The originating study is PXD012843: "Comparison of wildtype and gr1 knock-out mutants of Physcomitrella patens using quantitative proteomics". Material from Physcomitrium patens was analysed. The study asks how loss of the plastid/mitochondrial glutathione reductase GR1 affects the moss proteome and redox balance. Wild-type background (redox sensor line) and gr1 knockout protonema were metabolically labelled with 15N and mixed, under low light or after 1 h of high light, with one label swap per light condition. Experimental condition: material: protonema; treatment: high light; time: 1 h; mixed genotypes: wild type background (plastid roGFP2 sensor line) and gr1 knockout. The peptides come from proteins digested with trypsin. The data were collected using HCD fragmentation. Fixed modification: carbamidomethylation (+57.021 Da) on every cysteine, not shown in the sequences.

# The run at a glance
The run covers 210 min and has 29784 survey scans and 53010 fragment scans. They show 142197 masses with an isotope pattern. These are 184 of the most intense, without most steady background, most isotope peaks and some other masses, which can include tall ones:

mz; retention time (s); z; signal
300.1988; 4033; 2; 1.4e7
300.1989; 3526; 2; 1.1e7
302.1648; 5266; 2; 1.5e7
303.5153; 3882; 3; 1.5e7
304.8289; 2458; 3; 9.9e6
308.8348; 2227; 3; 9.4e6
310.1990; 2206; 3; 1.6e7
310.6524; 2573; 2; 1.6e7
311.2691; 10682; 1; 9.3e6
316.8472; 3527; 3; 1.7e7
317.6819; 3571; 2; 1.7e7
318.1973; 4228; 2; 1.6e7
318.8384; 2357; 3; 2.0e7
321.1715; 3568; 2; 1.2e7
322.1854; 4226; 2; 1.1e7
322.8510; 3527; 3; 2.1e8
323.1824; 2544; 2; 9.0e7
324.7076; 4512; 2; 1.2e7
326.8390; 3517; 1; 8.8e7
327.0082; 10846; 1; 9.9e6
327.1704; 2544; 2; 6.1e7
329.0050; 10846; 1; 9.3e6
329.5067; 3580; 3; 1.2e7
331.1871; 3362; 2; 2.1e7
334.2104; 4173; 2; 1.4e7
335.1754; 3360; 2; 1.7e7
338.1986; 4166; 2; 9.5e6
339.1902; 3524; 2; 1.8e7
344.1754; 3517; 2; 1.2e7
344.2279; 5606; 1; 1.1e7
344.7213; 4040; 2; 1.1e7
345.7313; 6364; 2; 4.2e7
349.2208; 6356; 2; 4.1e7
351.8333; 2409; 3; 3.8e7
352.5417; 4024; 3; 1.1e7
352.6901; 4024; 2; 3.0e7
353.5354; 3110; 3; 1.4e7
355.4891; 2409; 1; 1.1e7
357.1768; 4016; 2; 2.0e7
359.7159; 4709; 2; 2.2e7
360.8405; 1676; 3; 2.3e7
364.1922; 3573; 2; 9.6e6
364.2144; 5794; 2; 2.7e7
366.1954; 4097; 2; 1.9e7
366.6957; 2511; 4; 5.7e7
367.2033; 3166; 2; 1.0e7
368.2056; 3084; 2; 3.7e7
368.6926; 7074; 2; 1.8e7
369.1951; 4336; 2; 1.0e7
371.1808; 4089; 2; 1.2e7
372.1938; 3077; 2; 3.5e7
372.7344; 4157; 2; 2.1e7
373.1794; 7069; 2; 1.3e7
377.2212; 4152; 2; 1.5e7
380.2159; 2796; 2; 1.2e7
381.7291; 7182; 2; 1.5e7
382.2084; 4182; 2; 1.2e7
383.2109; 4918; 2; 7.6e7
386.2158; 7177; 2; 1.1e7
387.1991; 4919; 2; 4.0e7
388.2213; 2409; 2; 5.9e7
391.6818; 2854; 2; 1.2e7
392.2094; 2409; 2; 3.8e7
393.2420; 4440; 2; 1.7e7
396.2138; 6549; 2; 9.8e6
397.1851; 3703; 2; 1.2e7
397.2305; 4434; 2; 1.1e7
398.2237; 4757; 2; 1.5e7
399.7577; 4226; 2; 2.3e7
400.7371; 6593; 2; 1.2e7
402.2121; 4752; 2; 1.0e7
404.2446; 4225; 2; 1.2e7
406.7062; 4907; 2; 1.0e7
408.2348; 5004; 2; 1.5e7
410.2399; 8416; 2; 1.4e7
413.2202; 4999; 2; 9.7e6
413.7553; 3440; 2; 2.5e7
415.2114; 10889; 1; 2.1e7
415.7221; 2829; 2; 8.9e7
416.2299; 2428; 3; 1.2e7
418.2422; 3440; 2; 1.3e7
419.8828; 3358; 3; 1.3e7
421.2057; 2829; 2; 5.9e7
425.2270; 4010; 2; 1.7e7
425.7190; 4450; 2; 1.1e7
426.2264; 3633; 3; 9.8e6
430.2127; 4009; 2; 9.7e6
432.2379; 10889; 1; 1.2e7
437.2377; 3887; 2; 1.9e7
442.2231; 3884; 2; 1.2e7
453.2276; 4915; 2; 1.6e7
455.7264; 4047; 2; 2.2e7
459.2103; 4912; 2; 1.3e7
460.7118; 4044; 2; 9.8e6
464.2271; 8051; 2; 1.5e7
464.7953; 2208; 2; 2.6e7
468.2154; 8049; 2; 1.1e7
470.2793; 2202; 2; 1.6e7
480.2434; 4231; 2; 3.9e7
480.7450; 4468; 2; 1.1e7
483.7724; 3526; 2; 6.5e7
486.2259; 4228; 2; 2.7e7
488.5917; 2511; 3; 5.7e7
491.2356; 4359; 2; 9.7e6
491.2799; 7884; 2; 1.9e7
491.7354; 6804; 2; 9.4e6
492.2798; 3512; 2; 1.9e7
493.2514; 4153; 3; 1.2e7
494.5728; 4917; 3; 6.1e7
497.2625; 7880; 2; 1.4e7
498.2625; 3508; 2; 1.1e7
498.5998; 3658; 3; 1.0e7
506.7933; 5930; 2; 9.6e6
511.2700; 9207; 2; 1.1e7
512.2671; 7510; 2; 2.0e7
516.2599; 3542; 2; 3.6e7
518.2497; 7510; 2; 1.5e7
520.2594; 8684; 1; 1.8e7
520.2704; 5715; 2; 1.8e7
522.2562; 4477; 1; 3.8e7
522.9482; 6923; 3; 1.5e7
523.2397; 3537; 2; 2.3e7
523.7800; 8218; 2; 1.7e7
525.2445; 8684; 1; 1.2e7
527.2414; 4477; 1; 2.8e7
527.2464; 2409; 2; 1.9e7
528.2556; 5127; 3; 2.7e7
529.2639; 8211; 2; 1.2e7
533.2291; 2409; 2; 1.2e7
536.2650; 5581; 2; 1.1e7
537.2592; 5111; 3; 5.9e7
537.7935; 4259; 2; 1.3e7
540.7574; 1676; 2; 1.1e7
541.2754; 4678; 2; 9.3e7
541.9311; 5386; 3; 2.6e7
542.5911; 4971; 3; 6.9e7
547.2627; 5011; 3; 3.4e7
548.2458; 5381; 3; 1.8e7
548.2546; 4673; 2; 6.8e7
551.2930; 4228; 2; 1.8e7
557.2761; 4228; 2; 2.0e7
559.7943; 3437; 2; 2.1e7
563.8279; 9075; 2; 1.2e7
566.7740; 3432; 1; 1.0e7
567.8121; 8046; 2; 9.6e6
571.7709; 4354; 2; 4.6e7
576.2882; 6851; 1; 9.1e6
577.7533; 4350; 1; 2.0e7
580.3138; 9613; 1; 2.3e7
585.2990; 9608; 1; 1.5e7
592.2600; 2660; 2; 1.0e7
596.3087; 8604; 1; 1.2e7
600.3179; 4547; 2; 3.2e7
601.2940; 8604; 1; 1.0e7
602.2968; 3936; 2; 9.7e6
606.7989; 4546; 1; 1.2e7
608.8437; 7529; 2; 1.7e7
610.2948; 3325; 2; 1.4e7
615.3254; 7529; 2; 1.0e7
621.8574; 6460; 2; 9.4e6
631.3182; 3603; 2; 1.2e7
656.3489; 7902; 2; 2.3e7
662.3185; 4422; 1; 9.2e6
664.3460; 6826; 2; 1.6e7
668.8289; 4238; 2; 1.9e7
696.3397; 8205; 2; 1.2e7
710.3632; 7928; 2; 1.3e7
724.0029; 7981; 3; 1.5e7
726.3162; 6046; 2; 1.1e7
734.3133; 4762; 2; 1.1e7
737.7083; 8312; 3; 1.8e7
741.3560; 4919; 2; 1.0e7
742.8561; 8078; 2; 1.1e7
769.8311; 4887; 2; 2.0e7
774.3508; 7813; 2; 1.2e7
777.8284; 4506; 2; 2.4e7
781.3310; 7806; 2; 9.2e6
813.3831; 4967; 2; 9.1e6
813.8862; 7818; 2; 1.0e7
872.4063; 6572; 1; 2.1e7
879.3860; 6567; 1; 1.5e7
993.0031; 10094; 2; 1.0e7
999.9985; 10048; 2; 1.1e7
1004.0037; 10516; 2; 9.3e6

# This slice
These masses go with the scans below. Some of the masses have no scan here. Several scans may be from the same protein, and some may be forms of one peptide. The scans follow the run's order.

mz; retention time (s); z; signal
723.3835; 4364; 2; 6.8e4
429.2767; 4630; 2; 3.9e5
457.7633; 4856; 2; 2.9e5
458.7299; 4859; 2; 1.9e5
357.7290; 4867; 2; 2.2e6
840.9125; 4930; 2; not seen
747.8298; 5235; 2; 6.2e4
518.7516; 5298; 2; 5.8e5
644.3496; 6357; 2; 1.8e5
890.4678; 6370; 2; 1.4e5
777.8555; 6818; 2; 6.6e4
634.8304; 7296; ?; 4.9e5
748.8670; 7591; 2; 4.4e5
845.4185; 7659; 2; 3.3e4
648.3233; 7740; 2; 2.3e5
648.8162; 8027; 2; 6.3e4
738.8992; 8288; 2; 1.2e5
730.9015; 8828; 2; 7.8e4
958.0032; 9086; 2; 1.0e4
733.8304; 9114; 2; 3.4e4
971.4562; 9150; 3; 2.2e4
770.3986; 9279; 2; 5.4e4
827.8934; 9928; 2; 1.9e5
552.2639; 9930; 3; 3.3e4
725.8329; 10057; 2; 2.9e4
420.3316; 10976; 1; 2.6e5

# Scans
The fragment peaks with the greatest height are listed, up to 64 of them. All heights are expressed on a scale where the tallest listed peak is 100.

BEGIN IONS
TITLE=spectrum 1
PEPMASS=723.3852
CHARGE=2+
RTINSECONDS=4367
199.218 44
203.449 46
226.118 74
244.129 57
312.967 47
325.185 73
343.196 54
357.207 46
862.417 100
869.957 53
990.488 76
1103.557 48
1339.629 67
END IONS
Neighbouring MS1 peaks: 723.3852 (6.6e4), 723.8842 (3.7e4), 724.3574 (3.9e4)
Peptide matches:
  VGSVIQTQN[+0.9840]GNTVK 0.65
  VGSVIQTQNGN[+0.9840]TVK 0.15
  VGSVIQTQ[+0.9840]NGNTVK 0.05
Positional isomers that this scan does not fully resolve.
Protein: Coatomer subunit delta (LOC112273476, A0A2K1IVG4)
Peak assignments (first sequence): b3-H2O (226.118), b3 (244.129), b4-H2O (325.185), b4 (343.196), y8 (862.417), y9 (990.488), y10 (1103.557)

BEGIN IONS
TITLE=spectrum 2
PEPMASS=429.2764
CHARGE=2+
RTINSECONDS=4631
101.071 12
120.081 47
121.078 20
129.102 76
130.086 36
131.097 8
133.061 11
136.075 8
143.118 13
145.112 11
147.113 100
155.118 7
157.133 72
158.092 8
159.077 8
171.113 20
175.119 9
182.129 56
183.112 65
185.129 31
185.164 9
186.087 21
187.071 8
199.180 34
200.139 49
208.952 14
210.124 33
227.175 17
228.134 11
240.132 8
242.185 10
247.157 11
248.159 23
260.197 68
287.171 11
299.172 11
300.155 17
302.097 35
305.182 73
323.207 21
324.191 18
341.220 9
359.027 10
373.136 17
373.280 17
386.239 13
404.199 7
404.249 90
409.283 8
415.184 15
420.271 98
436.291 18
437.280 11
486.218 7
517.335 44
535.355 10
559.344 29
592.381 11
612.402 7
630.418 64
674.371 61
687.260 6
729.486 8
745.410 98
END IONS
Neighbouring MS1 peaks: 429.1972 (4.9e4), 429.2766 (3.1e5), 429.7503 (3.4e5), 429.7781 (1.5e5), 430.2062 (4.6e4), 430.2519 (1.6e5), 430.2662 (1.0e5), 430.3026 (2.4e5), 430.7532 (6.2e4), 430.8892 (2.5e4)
Peptide matches:
  QVLIVGTK 0.99
Protein: Small ribosomal subunit protein uS2c (rps2, Q6YXJ9)
Peak assignments: a1 (101.071), y1-H2O (129.102), y1-NH3 (130.086), y1 (147.113), internal-GT (159.077), internal-LI-CO (199.180), a2 (200.139), b2-H2O (210.124), internal-LI (227.175), b2 (228.134), y2 (248.159), y3-H2O (287.171), y3 (305.182), b3-H2O (323.207), b3-NH3 (324.191), b3 (341.220), y4-H2O (386.239), y4 (404.249), precursor-H2O++ (420.271), b4-H2O (436.291), b4-NH3 (437.280), y5 (517.335), b5-H2O (535.355), b6-H2O (592.381), y6-H2O (612.402), y6 (630.418), y7 (729.486)
Likely also present: IADGEILK, charge 2, m/z 429.75; its peaks: b2 (185.129), y2 (260.197), b3 (300.155), y3 (373.280), b5 (486.218), y5 (559.344), y6 (674.371), y7 (745.410)

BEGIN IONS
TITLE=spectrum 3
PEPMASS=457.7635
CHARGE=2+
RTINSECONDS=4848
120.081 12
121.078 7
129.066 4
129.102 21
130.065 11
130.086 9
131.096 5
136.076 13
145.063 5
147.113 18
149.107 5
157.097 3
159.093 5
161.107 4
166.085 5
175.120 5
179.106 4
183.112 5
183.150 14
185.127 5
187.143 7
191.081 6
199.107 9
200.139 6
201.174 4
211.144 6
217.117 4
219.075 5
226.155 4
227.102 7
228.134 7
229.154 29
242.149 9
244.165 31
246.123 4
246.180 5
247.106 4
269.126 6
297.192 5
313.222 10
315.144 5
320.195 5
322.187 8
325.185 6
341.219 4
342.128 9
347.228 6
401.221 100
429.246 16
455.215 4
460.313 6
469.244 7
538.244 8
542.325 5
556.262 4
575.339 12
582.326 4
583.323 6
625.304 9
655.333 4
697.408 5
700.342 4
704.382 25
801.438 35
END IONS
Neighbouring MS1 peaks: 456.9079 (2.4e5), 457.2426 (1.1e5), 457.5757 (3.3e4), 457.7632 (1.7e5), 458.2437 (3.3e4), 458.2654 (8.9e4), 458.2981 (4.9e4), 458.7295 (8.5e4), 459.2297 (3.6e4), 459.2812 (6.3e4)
Peptide matches:
  IPEDITVK 0.99
Protein: Large ribosomal subunit protein uL6c (LOC112288782, A9SYQ3)
Peak assignments: y1-H2O (129.102), y1-NH3 (130.086), y1 (147.113), a2 (183.150), internal-PE-CO (199.107), b2 (211.144), internal-PE (227.102), y2-NH3 (229.154), y2 (246.180), internal-PED (342.128), y3 (347.228), y7++ (401.221), b4 (455.215), y4 (460.313), internal-PEDIT (556.262), y5 (575.339), internal-PEDITV (655.333), y6 (704.382), y7 (801.438)

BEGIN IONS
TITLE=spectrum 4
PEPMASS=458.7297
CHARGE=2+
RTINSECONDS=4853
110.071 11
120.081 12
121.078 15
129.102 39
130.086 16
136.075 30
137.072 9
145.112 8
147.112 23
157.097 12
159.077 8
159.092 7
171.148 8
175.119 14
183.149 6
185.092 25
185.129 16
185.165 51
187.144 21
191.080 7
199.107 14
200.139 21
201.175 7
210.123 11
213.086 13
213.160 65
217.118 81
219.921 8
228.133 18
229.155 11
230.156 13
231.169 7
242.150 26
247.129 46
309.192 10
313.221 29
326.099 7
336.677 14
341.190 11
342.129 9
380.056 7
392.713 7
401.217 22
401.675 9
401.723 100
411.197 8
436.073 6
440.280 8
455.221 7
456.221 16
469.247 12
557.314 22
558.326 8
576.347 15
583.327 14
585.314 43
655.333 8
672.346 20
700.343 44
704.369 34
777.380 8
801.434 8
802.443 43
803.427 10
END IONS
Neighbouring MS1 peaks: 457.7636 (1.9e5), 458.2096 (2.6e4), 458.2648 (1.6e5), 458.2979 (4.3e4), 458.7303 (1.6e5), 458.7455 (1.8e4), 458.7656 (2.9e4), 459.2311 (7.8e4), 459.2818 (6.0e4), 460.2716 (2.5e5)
Peptide matches:
  DPSRPFPT 0.95
Protein: Coatomer subunit delta (LOC112273476, A0A2K1IVG4)
Peak assignments: Imm-F (120.081), a2 (185.092), y2-H2O (199.107), b2 (213.086), y2 (217.118), y7++ (401.217), b4 (456.221), internal-PSRPF (585.314), a6 (672.346), b6 (700.343), y6 (704.369), y7 (801.434)

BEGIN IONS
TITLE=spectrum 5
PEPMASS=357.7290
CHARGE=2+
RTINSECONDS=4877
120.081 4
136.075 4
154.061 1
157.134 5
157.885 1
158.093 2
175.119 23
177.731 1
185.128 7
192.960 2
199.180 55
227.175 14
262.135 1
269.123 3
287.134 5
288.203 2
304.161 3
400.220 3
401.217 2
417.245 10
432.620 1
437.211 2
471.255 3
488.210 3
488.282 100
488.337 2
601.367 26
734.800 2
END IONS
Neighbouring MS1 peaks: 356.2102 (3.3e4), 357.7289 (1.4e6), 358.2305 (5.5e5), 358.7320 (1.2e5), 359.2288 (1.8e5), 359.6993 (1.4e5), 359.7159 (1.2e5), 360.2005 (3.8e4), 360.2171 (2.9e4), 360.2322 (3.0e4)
Peptide matches:
  LIAVNGK 0.70
Protein: Laccase (LOC112283384, A0A7I4E4H0), if the peptide is right
Peak assignments: internal-IA-CO (157.134), internal-IA (185.128), a2 (199.180), b2 (227.175), y4-NH3 (400.220), y4 (417.245), y5-NH3 (471.255), y5 (488.282), y6 (601.367)

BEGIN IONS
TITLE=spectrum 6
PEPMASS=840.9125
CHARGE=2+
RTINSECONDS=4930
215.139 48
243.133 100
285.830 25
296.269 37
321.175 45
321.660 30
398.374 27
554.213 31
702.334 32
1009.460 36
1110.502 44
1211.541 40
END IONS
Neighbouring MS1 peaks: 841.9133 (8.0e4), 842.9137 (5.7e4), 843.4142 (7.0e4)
Peptide matches:
  LEVQTTM[+15.9949]NQDALSSK 0.90
Protein: Superoxide dismutase (LOC112295719, A0A2K1IXZ4)
Peak assignments: a2 (215.139), b2 (243.133), y3 (321.175), y9 (1009.460), y10 (1110.502), y11 (1211.541)

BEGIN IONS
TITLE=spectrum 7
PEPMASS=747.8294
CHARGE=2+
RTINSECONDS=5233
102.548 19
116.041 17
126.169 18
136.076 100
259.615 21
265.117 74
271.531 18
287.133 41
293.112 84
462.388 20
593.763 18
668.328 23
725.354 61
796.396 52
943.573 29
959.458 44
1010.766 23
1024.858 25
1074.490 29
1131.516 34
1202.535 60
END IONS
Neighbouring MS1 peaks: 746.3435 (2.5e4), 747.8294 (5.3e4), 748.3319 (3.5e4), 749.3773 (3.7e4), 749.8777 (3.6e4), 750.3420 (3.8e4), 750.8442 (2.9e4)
Peptide matches:
  YEAGDYAGSATAYR 0.99
Protein: Uncharacterized protein (LOC112282900, A0A2K1KKA6)
Peak assignments: Imm-Y (136.076), a2 (265.117), internal-AGSA (287.133), b2 (293.112), y6 (668.328), y7 (725.354), y8 (796.396), y9 (959.458), y10 (1074.490), y11 (1131.516), y12 (1202.535)

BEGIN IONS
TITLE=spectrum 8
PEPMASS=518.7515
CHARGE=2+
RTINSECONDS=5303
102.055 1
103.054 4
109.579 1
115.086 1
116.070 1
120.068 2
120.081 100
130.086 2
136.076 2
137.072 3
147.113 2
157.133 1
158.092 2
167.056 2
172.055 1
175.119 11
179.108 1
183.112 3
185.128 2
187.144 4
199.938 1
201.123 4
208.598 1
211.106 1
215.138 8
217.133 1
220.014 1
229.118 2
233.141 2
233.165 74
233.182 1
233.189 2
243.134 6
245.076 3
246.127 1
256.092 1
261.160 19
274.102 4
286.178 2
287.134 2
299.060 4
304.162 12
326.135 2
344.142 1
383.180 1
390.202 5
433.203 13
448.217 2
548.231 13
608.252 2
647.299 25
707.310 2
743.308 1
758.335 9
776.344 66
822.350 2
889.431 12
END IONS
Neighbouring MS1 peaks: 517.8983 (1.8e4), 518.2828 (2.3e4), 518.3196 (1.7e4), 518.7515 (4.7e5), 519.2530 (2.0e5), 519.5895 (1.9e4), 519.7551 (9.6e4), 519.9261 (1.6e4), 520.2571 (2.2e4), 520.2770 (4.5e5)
Peptide matches:
  FLEVDEER 0.99
Protein: S1 motif domain-containing protein (LOC112287674, A0A2K1K004)
Peak assignments: Imm-E (102.055), Imm-F (120.081), y1-NH3 (158.092), y1 (175.119), internal-EV-CO (201.123), internal-EV-H2O (211.106), internal-LE-CO (215.138), internal-EV (229.118), a2 (233.165), internal-LE (243.134), internal-DE (245.076), b2 (261.160), y2-NH3 (287.134), y2 (304.162), internal-EVD-H2O (326.135), internal-EVD (344.142), b3 (390.202), y3 (433.203), y4 (548.231), y5 (647.299), y6-H2O (758.335), y6 (776.344), y7 (889.431)

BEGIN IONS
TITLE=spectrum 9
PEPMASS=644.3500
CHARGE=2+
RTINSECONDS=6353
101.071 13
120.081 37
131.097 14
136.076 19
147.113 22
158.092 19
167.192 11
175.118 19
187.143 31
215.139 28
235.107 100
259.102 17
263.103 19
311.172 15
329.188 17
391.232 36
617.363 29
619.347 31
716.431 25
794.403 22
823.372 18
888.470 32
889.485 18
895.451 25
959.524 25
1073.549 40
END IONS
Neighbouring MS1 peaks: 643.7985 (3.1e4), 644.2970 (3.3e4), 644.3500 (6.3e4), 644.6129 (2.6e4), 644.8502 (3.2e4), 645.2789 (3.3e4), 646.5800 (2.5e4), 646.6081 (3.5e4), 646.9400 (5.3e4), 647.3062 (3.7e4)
Peptide matches:
  LTNAGDVLTVER 0.99
Protein: Large ribosomal subunit protein uL6c (LOC112288782, A9SYQ3)
Peak assignments: y1-NH3 (158.092), y1 (175.118), a2 (187.143), b2 (215.139), b3-H2O (311.172), b3 (329.188), y5 (617.363), y6 (716.431), y8 (888.470), y9 (959.524), y10 (1073.549)

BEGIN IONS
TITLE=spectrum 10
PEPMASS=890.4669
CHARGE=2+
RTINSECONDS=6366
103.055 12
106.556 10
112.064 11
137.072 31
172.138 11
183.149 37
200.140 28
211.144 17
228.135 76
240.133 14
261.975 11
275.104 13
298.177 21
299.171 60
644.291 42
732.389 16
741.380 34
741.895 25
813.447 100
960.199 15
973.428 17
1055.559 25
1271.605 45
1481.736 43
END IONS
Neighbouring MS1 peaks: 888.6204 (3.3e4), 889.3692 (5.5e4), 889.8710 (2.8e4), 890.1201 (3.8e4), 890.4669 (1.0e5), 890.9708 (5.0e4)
Peptide matches:
  NLAPISEGGGAPPQGSLSK 0.90
Protein: Superoxide dismutase (LOC112295719, A0A2K1IXZ4)
Peak assignments: internal-PI-CO (183.149), a2 (200.140), internal-PI (211.144), b2 (228.135), internal-PIS (298.177), b3 (299.171), y16-H2O++ (732.389), y16++ (741.380), y8 (813.447), y12 (1055.559), y14 (1271.605), y16 (1481.736)

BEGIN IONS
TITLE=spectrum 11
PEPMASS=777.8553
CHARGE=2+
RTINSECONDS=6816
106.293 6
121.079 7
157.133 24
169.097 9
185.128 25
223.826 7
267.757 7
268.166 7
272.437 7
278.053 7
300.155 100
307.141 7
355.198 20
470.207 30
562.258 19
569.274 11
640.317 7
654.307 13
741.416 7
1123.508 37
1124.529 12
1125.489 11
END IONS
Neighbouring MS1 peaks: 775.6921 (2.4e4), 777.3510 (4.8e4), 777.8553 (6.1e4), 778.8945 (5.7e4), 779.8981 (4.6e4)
Peptide matches:
  LADMPADEAAVYCK selected as M+1 0.99
Protein: Obg-like ATPase 1 (LOC112285174, A9TD27)
Peak assignments: a2 (157.133), internal-PA (169.097), b2 (185.128), b3 (300.155), y2 (307.141), y3 (470.207), y10++ (562.258), y4 (569.274), y5 (640.317), y10 (1123.508)

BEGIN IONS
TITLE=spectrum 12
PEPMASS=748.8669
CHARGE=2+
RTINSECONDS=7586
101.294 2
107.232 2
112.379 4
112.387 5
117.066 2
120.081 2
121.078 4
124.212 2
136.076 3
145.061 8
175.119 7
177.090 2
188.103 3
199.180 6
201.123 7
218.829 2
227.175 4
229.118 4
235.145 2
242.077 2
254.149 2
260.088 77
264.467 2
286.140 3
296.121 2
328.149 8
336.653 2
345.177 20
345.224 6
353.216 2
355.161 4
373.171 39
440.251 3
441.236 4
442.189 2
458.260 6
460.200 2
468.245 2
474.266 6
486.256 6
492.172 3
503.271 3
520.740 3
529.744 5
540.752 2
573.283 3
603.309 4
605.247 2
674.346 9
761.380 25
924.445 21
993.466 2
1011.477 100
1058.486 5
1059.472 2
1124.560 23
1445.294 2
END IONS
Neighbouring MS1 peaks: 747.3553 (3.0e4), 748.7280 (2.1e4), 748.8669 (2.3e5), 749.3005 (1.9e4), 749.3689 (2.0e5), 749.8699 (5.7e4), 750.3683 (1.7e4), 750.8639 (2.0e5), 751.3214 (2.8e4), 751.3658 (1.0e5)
Peptide matches:
  SGDLISYSAEEGIR 0.99
Protein: NADP-dependent glyceraldehyde-3-phosphate dehydrogenase (ALDH11A5, Q6RCS1)
Peak assignments: a2 (117.066), Imm-Y (136.076), b2 (145.061), y1 (175.119), internal-LI-CO (199.180), internal-IS (201.123), internal-LI (227.175), internal-DL (229.118), b3-H2O (242.077), b3 (260.088), internal-GDL (286.140), a4 (345.177), y3 (345.224), b4-H2O (355.161), b4 (373.171), a5 (458.260), b5-H2O (468.245), y4 (474.266), b5 (486.256), b6 (573.283), y5 (603.309), y6 (674.346), y7 (761.380), y8 (924.445), y9-H2O (993.466), y9 (1011.477), y10 (1124.560)

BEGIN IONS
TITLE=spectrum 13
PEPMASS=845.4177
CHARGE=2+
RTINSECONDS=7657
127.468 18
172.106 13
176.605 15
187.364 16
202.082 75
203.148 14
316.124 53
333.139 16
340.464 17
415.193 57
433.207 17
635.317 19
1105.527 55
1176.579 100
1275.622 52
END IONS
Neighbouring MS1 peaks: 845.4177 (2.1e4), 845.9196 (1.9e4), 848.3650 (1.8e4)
Peptide matches:
  NSNVVAGGGAIDMELSR 0.90
Protein: T-complex protein 1 subunit eta (LOC112286941, A9RUB6)
Peak assignments: b2 (202.082), b3 (316.124), b4 (415.193), y5 (635.317), y11 (1105.527), y13 (1275.622)

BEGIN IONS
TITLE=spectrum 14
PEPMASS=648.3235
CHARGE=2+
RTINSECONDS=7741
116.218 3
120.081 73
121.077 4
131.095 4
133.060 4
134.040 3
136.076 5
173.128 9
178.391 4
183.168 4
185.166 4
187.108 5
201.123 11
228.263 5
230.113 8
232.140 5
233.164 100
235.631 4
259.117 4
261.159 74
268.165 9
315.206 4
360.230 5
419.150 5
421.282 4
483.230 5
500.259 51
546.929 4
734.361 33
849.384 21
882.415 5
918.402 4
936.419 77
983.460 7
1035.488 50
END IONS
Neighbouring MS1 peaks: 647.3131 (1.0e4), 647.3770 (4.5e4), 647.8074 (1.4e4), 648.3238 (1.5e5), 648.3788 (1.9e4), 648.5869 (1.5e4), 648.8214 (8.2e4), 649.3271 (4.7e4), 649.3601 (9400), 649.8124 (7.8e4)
Peptide matches:
  FLVSDSFPGNGR 0.99
Protein: NADP-dependent glyceraldehyde-3-phosphate dehydrogenase (ALDH11A5, Q6RCS1)
Peak assignments: Imm-F (120.081), internal-VS (187.108), y2 (232.140), a2 (233.164), b2 (261.159), b3 (360.230), y5-NH3 (483.230), y5 (500.259), y7 (734.361), y8 (849.384), y9-H2O (918.402), y9 (936.419), y10 (1035.488)

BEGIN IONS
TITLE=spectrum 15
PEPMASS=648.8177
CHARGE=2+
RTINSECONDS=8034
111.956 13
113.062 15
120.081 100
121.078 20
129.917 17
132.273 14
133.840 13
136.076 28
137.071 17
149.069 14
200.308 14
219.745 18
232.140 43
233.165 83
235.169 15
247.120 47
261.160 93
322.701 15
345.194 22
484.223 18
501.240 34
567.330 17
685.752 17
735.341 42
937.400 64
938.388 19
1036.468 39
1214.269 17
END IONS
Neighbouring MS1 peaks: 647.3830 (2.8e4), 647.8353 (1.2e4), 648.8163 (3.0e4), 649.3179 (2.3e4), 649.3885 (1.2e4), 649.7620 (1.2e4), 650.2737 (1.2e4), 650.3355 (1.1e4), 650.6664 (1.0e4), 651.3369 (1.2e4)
Compared with scan 14, the neutral mass is about 0.99 Da heavier. The peaks in common include scan 14's b2 and y2. Shifted by that mass: that scan's y5 to 501.240, y7 to 735.341, y9 to 937.400, y10 to 1036.468.
Peptide matches:
  FLVSDSFPGN[+0.9840]GR 0.85
Protein: NADP-dependent glyceraldehyde-3-phosphate dehydrogenase (ALDH11A5, Q6RCS1)
Peak assignments: Imm-F (120.081), y2 (232.140), a2 (233.165), b2 (261.160), y5 (501.240), y7 (735.341), y9 (937.400), y10 (1036.468)

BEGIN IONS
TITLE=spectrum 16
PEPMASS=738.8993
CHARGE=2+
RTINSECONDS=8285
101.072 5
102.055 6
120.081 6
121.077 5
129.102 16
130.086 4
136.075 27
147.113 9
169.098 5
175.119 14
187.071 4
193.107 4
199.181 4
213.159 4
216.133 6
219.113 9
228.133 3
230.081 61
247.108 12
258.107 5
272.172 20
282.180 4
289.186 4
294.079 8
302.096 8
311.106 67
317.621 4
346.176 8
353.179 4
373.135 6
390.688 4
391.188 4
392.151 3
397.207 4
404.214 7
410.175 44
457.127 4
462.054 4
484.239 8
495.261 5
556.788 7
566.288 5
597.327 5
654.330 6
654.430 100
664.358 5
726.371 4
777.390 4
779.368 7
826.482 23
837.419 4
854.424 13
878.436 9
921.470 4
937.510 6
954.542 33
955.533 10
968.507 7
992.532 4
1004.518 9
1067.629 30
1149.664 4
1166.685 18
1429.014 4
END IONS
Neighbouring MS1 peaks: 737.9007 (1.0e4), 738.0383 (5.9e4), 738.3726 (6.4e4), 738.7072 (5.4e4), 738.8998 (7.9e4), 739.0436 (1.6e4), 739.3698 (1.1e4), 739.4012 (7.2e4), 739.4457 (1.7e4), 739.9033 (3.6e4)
Peptide matches:
  YM[+15.9949]VLQGDPGIVIR 0.99
Protein: Profilin (LOC112295420, A9RDI7)
Peak assignments: Imm-Q (101.072), Imm-Y (136.075), y1 (175.119), internal-VL (213.159), b2-CH4SO (247.108), b2 (311.106), b3-CH4SO (346.176), b3 (410.175), y6 (654.430), y8 (826.482), y9-NH3 (937.510), y9 (954.542), y10 (1067.629), y11-NH3 (1149.664), y11 (1166.685)

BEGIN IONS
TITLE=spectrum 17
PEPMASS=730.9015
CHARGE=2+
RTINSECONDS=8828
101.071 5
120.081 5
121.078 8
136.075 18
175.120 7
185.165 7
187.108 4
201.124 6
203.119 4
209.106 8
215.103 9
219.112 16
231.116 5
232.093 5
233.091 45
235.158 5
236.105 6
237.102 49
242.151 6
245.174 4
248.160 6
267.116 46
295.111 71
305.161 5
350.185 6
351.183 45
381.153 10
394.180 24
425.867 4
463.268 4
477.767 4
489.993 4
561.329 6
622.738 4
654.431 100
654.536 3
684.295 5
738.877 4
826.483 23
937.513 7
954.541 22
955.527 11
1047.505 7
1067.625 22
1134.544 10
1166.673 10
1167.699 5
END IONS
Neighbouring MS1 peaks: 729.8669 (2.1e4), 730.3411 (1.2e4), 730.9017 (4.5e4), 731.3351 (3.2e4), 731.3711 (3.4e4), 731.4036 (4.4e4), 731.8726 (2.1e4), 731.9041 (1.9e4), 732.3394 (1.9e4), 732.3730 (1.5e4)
Relative to scan 16, this peptide measures about 16.00 Da lighter. Recurring here: scan 16's y1, y6, y8, y9, y10 and y11. Moved by the same mass: that scan's b2 to 295.111, b3 to 394.180.
Peptide matches:
  YMVLQGDPGIVIR 0.99
Protein: Profilin (LOC112295420, A9RDI7)
Peak assignments: Imm-Q (101.071), Imm-Y (136.075), y1 (175.120), internal-MV (231.116), internal-LQ (242.151), a2 (267.116), b2 (295.111), b3 (394.180), y9++ (477.767), y6 (654.431), y8 (826.483), y9-NH3 (937.513), y9 (954.541), y10 (1067.625), y11 (1166.673)

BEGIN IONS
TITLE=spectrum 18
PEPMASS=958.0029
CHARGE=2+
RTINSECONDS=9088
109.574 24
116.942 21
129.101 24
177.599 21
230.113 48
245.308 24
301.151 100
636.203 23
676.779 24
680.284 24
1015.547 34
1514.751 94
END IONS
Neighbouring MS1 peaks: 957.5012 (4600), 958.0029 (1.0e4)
Peptide matches:
  SAAAVPISSDPIMIGVEEK selected as M+1 0.60
Protein: Coatomer subunit delta (LOC112273476, A0A2K1IVG4), if the peptide is right
Peak assignments: y1-H2O (129.101), b3 (230.113), b4 (301.151), y9 (1015.547), y14 (1514.751)

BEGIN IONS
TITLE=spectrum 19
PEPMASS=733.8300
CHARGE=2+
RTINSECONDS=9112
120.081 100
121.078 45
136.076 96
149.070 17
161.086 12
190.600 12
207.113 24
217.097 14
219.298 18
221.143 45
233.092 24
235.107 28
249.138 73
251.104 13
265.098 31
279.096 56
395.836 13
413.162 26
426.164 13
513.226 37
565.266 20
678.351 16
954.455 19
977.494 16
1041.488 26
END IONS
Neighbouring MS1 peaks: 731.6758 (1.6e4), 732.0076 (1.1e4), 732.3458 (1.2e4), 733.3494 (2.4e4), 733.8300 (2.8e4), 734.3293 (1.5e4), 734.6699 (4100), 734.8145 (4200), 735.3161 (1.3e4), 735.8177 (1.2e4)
Peptide matches:
  YDFSFEIGDM[+15.9949]VK 0.90
Protein: S1 motif domain-containing protein (LOC112287674, A0A2K1K004)
Peak assignments: Imm-F (120.081), Imm-Y (136.076), internal-FS-CO (207.113), internal-FS-H2O (217.097), internal-FS (235.107), a2 (251.104), b2 (279.096), b3 (426.164), y5 (565.266), y6 (678.351), y8 (954.455), y9-CH4SO (977.494), y9 (1041.488)

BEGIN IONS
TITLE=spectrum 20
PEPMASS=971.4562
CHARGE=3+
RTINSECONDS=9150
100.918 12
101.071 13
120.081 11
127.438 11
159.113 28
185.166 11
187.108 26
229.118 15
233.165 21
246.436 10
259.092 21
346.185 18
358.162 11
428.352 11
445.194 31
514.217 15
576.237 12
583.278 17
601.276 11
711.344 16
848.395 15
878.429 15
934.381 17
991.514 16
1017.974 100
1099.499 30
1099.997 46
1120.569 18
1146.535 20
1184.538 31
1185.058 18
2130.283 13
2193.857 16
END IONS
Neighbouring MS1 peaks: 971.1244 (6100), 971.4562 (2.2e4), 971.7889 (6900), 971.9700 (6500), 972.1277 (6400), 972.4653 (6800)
Peptide matches:
  SVEEVGLYPGTEEEFVVIKDDDDNGR selected as M+1 0.85
Protein: S1 motif domain-containing protein (LOC112287674, A0A2K1K004)
Peak assignments: Imm-F (120.081), a2 (159.113), b2 (187.108), internal-VE (229.118), internal-EE (259.092), y3 (346.185), internal-VEE (358.162), b4 (445.194), internal-PGTEE (514.217), y5 (576.237), b6-H2O (583.278), b6 (601.276), y8 (934.381), y18++ (1017.974), y19++ (1099.499), y19++ M+1 (1099.997), y10 (1146.535), y21++ (1184.538)

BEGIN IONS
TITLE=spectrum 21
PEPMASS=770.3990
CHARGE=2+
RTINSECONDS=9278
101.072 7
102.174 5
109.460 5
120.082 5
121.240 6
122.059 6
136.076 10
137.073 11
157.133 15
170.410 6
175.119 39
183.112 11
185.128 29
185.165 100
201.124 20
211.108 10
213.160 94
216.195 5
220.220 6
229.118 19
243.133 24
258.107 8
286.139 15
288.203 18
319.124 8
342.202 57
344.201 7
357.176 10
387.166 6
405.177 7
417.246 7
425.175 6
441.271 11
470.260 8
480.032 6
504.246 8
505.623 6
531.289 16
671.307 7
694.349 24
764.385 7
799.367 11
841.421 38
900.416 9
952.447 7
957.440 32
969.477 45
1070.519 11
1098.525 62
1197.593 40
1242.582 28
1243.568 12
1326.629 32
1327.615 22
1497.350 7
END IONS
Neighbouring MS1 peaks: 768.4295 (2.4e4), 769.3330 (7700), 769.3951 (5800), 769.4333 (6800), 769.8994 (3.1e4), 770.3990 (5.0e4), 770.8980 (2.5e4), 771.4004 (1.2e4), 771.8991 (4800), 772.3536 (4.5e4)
Peptide matches:
  LAIGDLGTQYFADR 0.90
Protein: T-complex protein 1 subunit eta (LOC112286941, A9RUB6)
Peak assignments: Imm-Q (101.072), Imm-F (120.082), Imm-Y (136.076), a2 (157.133), y1 (175.119), b2 (185.128), b5 (470.260), y5 (671.307), y6 (799.367), y7 (900.416), y8 (957.440), y9 (1070.519), y11 (1242.582)
Likely also present: VLEVEQFYNEIR, charge 2, m/z 769.90; its peaks: b2 (213.160), y2 (288.203), b3 (342.202), y3 (417.246), b4 (441.271), y4 (531.289), y5 (694.349), y6 (841.421), y7 (969.477), y8 (1098.525), y9 (1197.593), y10 (1326.629)

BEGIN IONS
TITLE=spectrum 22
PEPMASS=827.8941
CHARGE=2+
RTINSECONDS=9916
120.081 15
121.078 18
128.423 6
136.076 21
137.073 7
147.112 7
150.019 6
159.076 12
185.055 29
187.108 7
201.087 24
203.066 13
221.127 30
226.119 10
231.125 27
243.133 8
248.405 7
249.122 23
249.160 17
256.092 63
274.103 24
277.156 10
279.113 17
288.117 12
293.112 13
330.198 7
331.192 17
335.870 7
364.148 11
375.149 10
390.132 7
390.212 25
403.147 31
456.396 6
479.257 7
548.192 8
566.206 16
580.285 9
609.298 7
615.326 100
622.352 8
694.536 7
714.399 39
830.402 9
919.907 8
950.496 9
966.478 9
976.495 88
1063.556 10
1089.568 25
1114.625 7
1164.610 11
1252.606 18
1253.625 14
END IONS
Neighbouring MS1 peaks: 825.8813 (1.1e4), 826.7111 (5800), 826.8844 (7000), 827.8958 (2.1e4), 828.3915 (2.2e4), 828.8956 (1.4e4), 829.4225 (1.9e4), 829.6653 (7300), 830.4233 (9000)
Peptide matches:
  DSAEYIFDVPQGWK 0.99
Protein: PsbP C-terminal domain-containing protein (LOC112281476, A0A2K1KN31)
Peak assignments: Imm-F (120.081), Imm-Y (136.076), y1 (147.112), internal-SA (159.076), b2-H2O (185.055), internal-AE (201.087), b2 (203.066), internal-PQ (226.119), internal-YI-CO (249.160), b3-H2O (256.092), b3 (274.103), internal-YI (277.156), internal-SAE (288.117), internal-EY (293.112), internal-AEY (364.148), a4 (375.149), y3 (390.212), b4 (403.147), b5-H2O (548.192), b5 (566.206), y5 (615.326), y6 (714.399), y8 (976.495), y9 (1089.568)

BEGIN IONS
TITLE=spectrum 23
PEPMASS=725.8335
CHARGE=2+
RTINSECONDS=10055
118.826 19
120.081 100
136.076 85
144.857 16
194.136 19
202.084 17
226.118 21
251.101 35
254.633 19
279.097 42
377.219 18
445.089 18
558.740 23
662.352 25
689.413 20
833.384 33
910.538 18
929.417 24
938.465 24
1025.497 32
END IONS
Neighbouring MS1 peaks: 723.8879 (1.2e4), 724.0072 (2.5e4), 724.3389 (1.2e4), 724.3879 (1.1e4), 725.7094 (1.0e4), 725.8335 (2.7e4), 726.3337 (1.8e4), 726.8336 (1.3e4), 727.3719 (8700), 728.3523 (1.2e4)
Against scan 19, the neutral mass is about 15.99 Da lighter. Recurring here: that scan's b2. Moved by the same mass: that scan's y6 to 662.352, y8 to 938.465, y9 to 1025.497.
Peptide matches:
  YDFSFEIGDMVK 0.90
Protein: S1 motif domain-containing protein (LOC112287674, A0A2K1K004)
Peak assignments: Imm-F (120.081), Imm-Y (136.076), a2 (251.101), b2 (279.097), y3 (377.219), y6 (662.352), y8 (938.465), y9 (1025.497)

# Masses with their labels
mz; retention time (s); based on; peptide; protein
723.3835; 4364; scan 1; VGSVIQTQN[+0.9840]GNTVK (site uncertain); Coatomer subunit delta (A0A2K1IVG4)
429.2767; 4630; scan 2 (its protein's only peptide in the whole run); QVLIVGTK; rps2 (rests on one peptide)
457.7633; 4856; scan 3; IPEDITVK; Large ribosomal subunit protein uL6c (A9SYQ3)
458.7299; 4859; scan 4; DPSRPFPT; Coatomer subunit delta (A0A2K1IVG4)
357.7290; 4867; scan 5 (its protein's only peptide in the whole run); LIAVNGK (uncertain); Laccase (A0A7I4E4H0), if the peptide is right (rests on one peptide)
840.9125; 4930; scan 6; LEVQTTM[+15.9949]NQDALSSK; Superoxide dismutase (A0A2K1IXZ4)
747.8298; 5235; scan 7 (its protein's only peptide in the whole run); YEAGDYAGSATAYR; Uncharacterized protein (A0A2K1KKA6) (rests on one peptide)
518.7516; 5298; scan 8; FLEVDEER; S1 motif domain-containing protein (A0A2K1K004)
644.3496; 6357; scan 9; LTNAGDVLTVER; Large ribosomal subunit protein uL6c (A9SYQ3)
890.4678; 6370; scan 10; NLAPISEGGGAPPQGSLSK; Superoxide dismutase (A0A2K1IXZ4)
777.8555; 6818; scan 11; LADMPADEAAVYCK selected as M+1; Obg-like ATPase 1 (A9TD27)
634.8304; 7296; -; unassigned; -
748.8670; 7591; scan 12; SGDLISYSAEEGIR; ALDH11A5
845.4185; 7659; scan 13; NSNVVAGGGAIDMELSR; T-complex protein 1 subunit eta (A9RUB6)
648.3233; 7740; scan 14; FLVSDSFPGNGR; ALDH11A5
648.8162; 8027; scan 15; FLVSDSFPGN[+0.9840]GR; ALDH11A5
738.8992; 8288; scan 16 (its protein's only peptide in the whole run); YM[+15.9949]VLQGDPGIVIR; Profilin (A9RDI7) (rests on one peptide)
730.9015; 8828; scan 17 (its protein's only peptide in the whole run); YMVLQGDPGIVIR; Profilin (A9RDI7) (rests on one peptide)
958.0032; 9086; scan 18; SAAAVPISSDPIMIGVEEK selected as M+1 (uncertain); Coatomer subunit delta (A0A2K1IVG4), if the peptide is right
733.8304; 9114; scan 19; YDFSFEIGDM[+15.9949]VK; S1 motif domain-containing protein (A0A2K1K004)
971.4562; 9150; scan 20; SVEEVGLYPGTEEEFVVIKDDDDNGR selected as M+1; S1 motif domain-containing protein (A0A2K1K004)
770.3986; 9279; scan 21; LAIGDLGTQYFADR; T-complex protein 1 subunit eta (A9RUB6)
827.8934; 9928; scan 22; DSAEYIFDVPQGWK; PsbP C-terminal domain-containing protein (A0A2K1KN31)
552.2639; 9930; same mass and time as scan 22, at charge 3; DSAEYIFDVPQGWK; PsbP C-terminal domain-containing protein (A0A2K1KN31)
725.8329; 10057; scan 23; YDFSFEIGDMVK; S1 motif domain-containing protein (A0A2K1K004)
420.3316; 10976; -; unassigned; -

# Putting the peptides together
- Scans 1 and 4: 2 peptides of Coatomer subunit delta (LOC112273476, A0A2K1IVG4). These scans cover residues 358-365 and 493-506 of its 521 residues. Scan 18 may belong here too.
- Scans 3 and 9: 2 peptides of Large ribosomal subunit protein uL6c (LOC112288782, A9SYQ3). These scans cover residues 93-104 and 167-174 of its 230 residues.
- Scans 6 and 10: 2 peptides of Superoxide dismutase (LOC112295719, A0A2K1IXZ4). These scans cover residues 109-127 and 167-181 of its 227 residues.
- Scans 8, 19, 20 and 23: 3 peptides of S1 motif domain-containing protein (LOC112287674, A0A2K1K004). These scans cover residues 93-104, 139-164 and 240-247 of its 414 residues.
- Scans 12, 14 and 15: 2 peptides of NADP-dependent glyceraldehyde-3-phosphate dehydrogenase (ALDH11A5, Q6RCS1). These scans cover residues 117-130 and 137-148 of its 496 residues.
- Scans 13 and 21: 2 peptides of T-complex protein 1 subunit eta (LOC112286941, A9RUB6). These scans cover residues 291-304 and 400-416 of its 558 residues.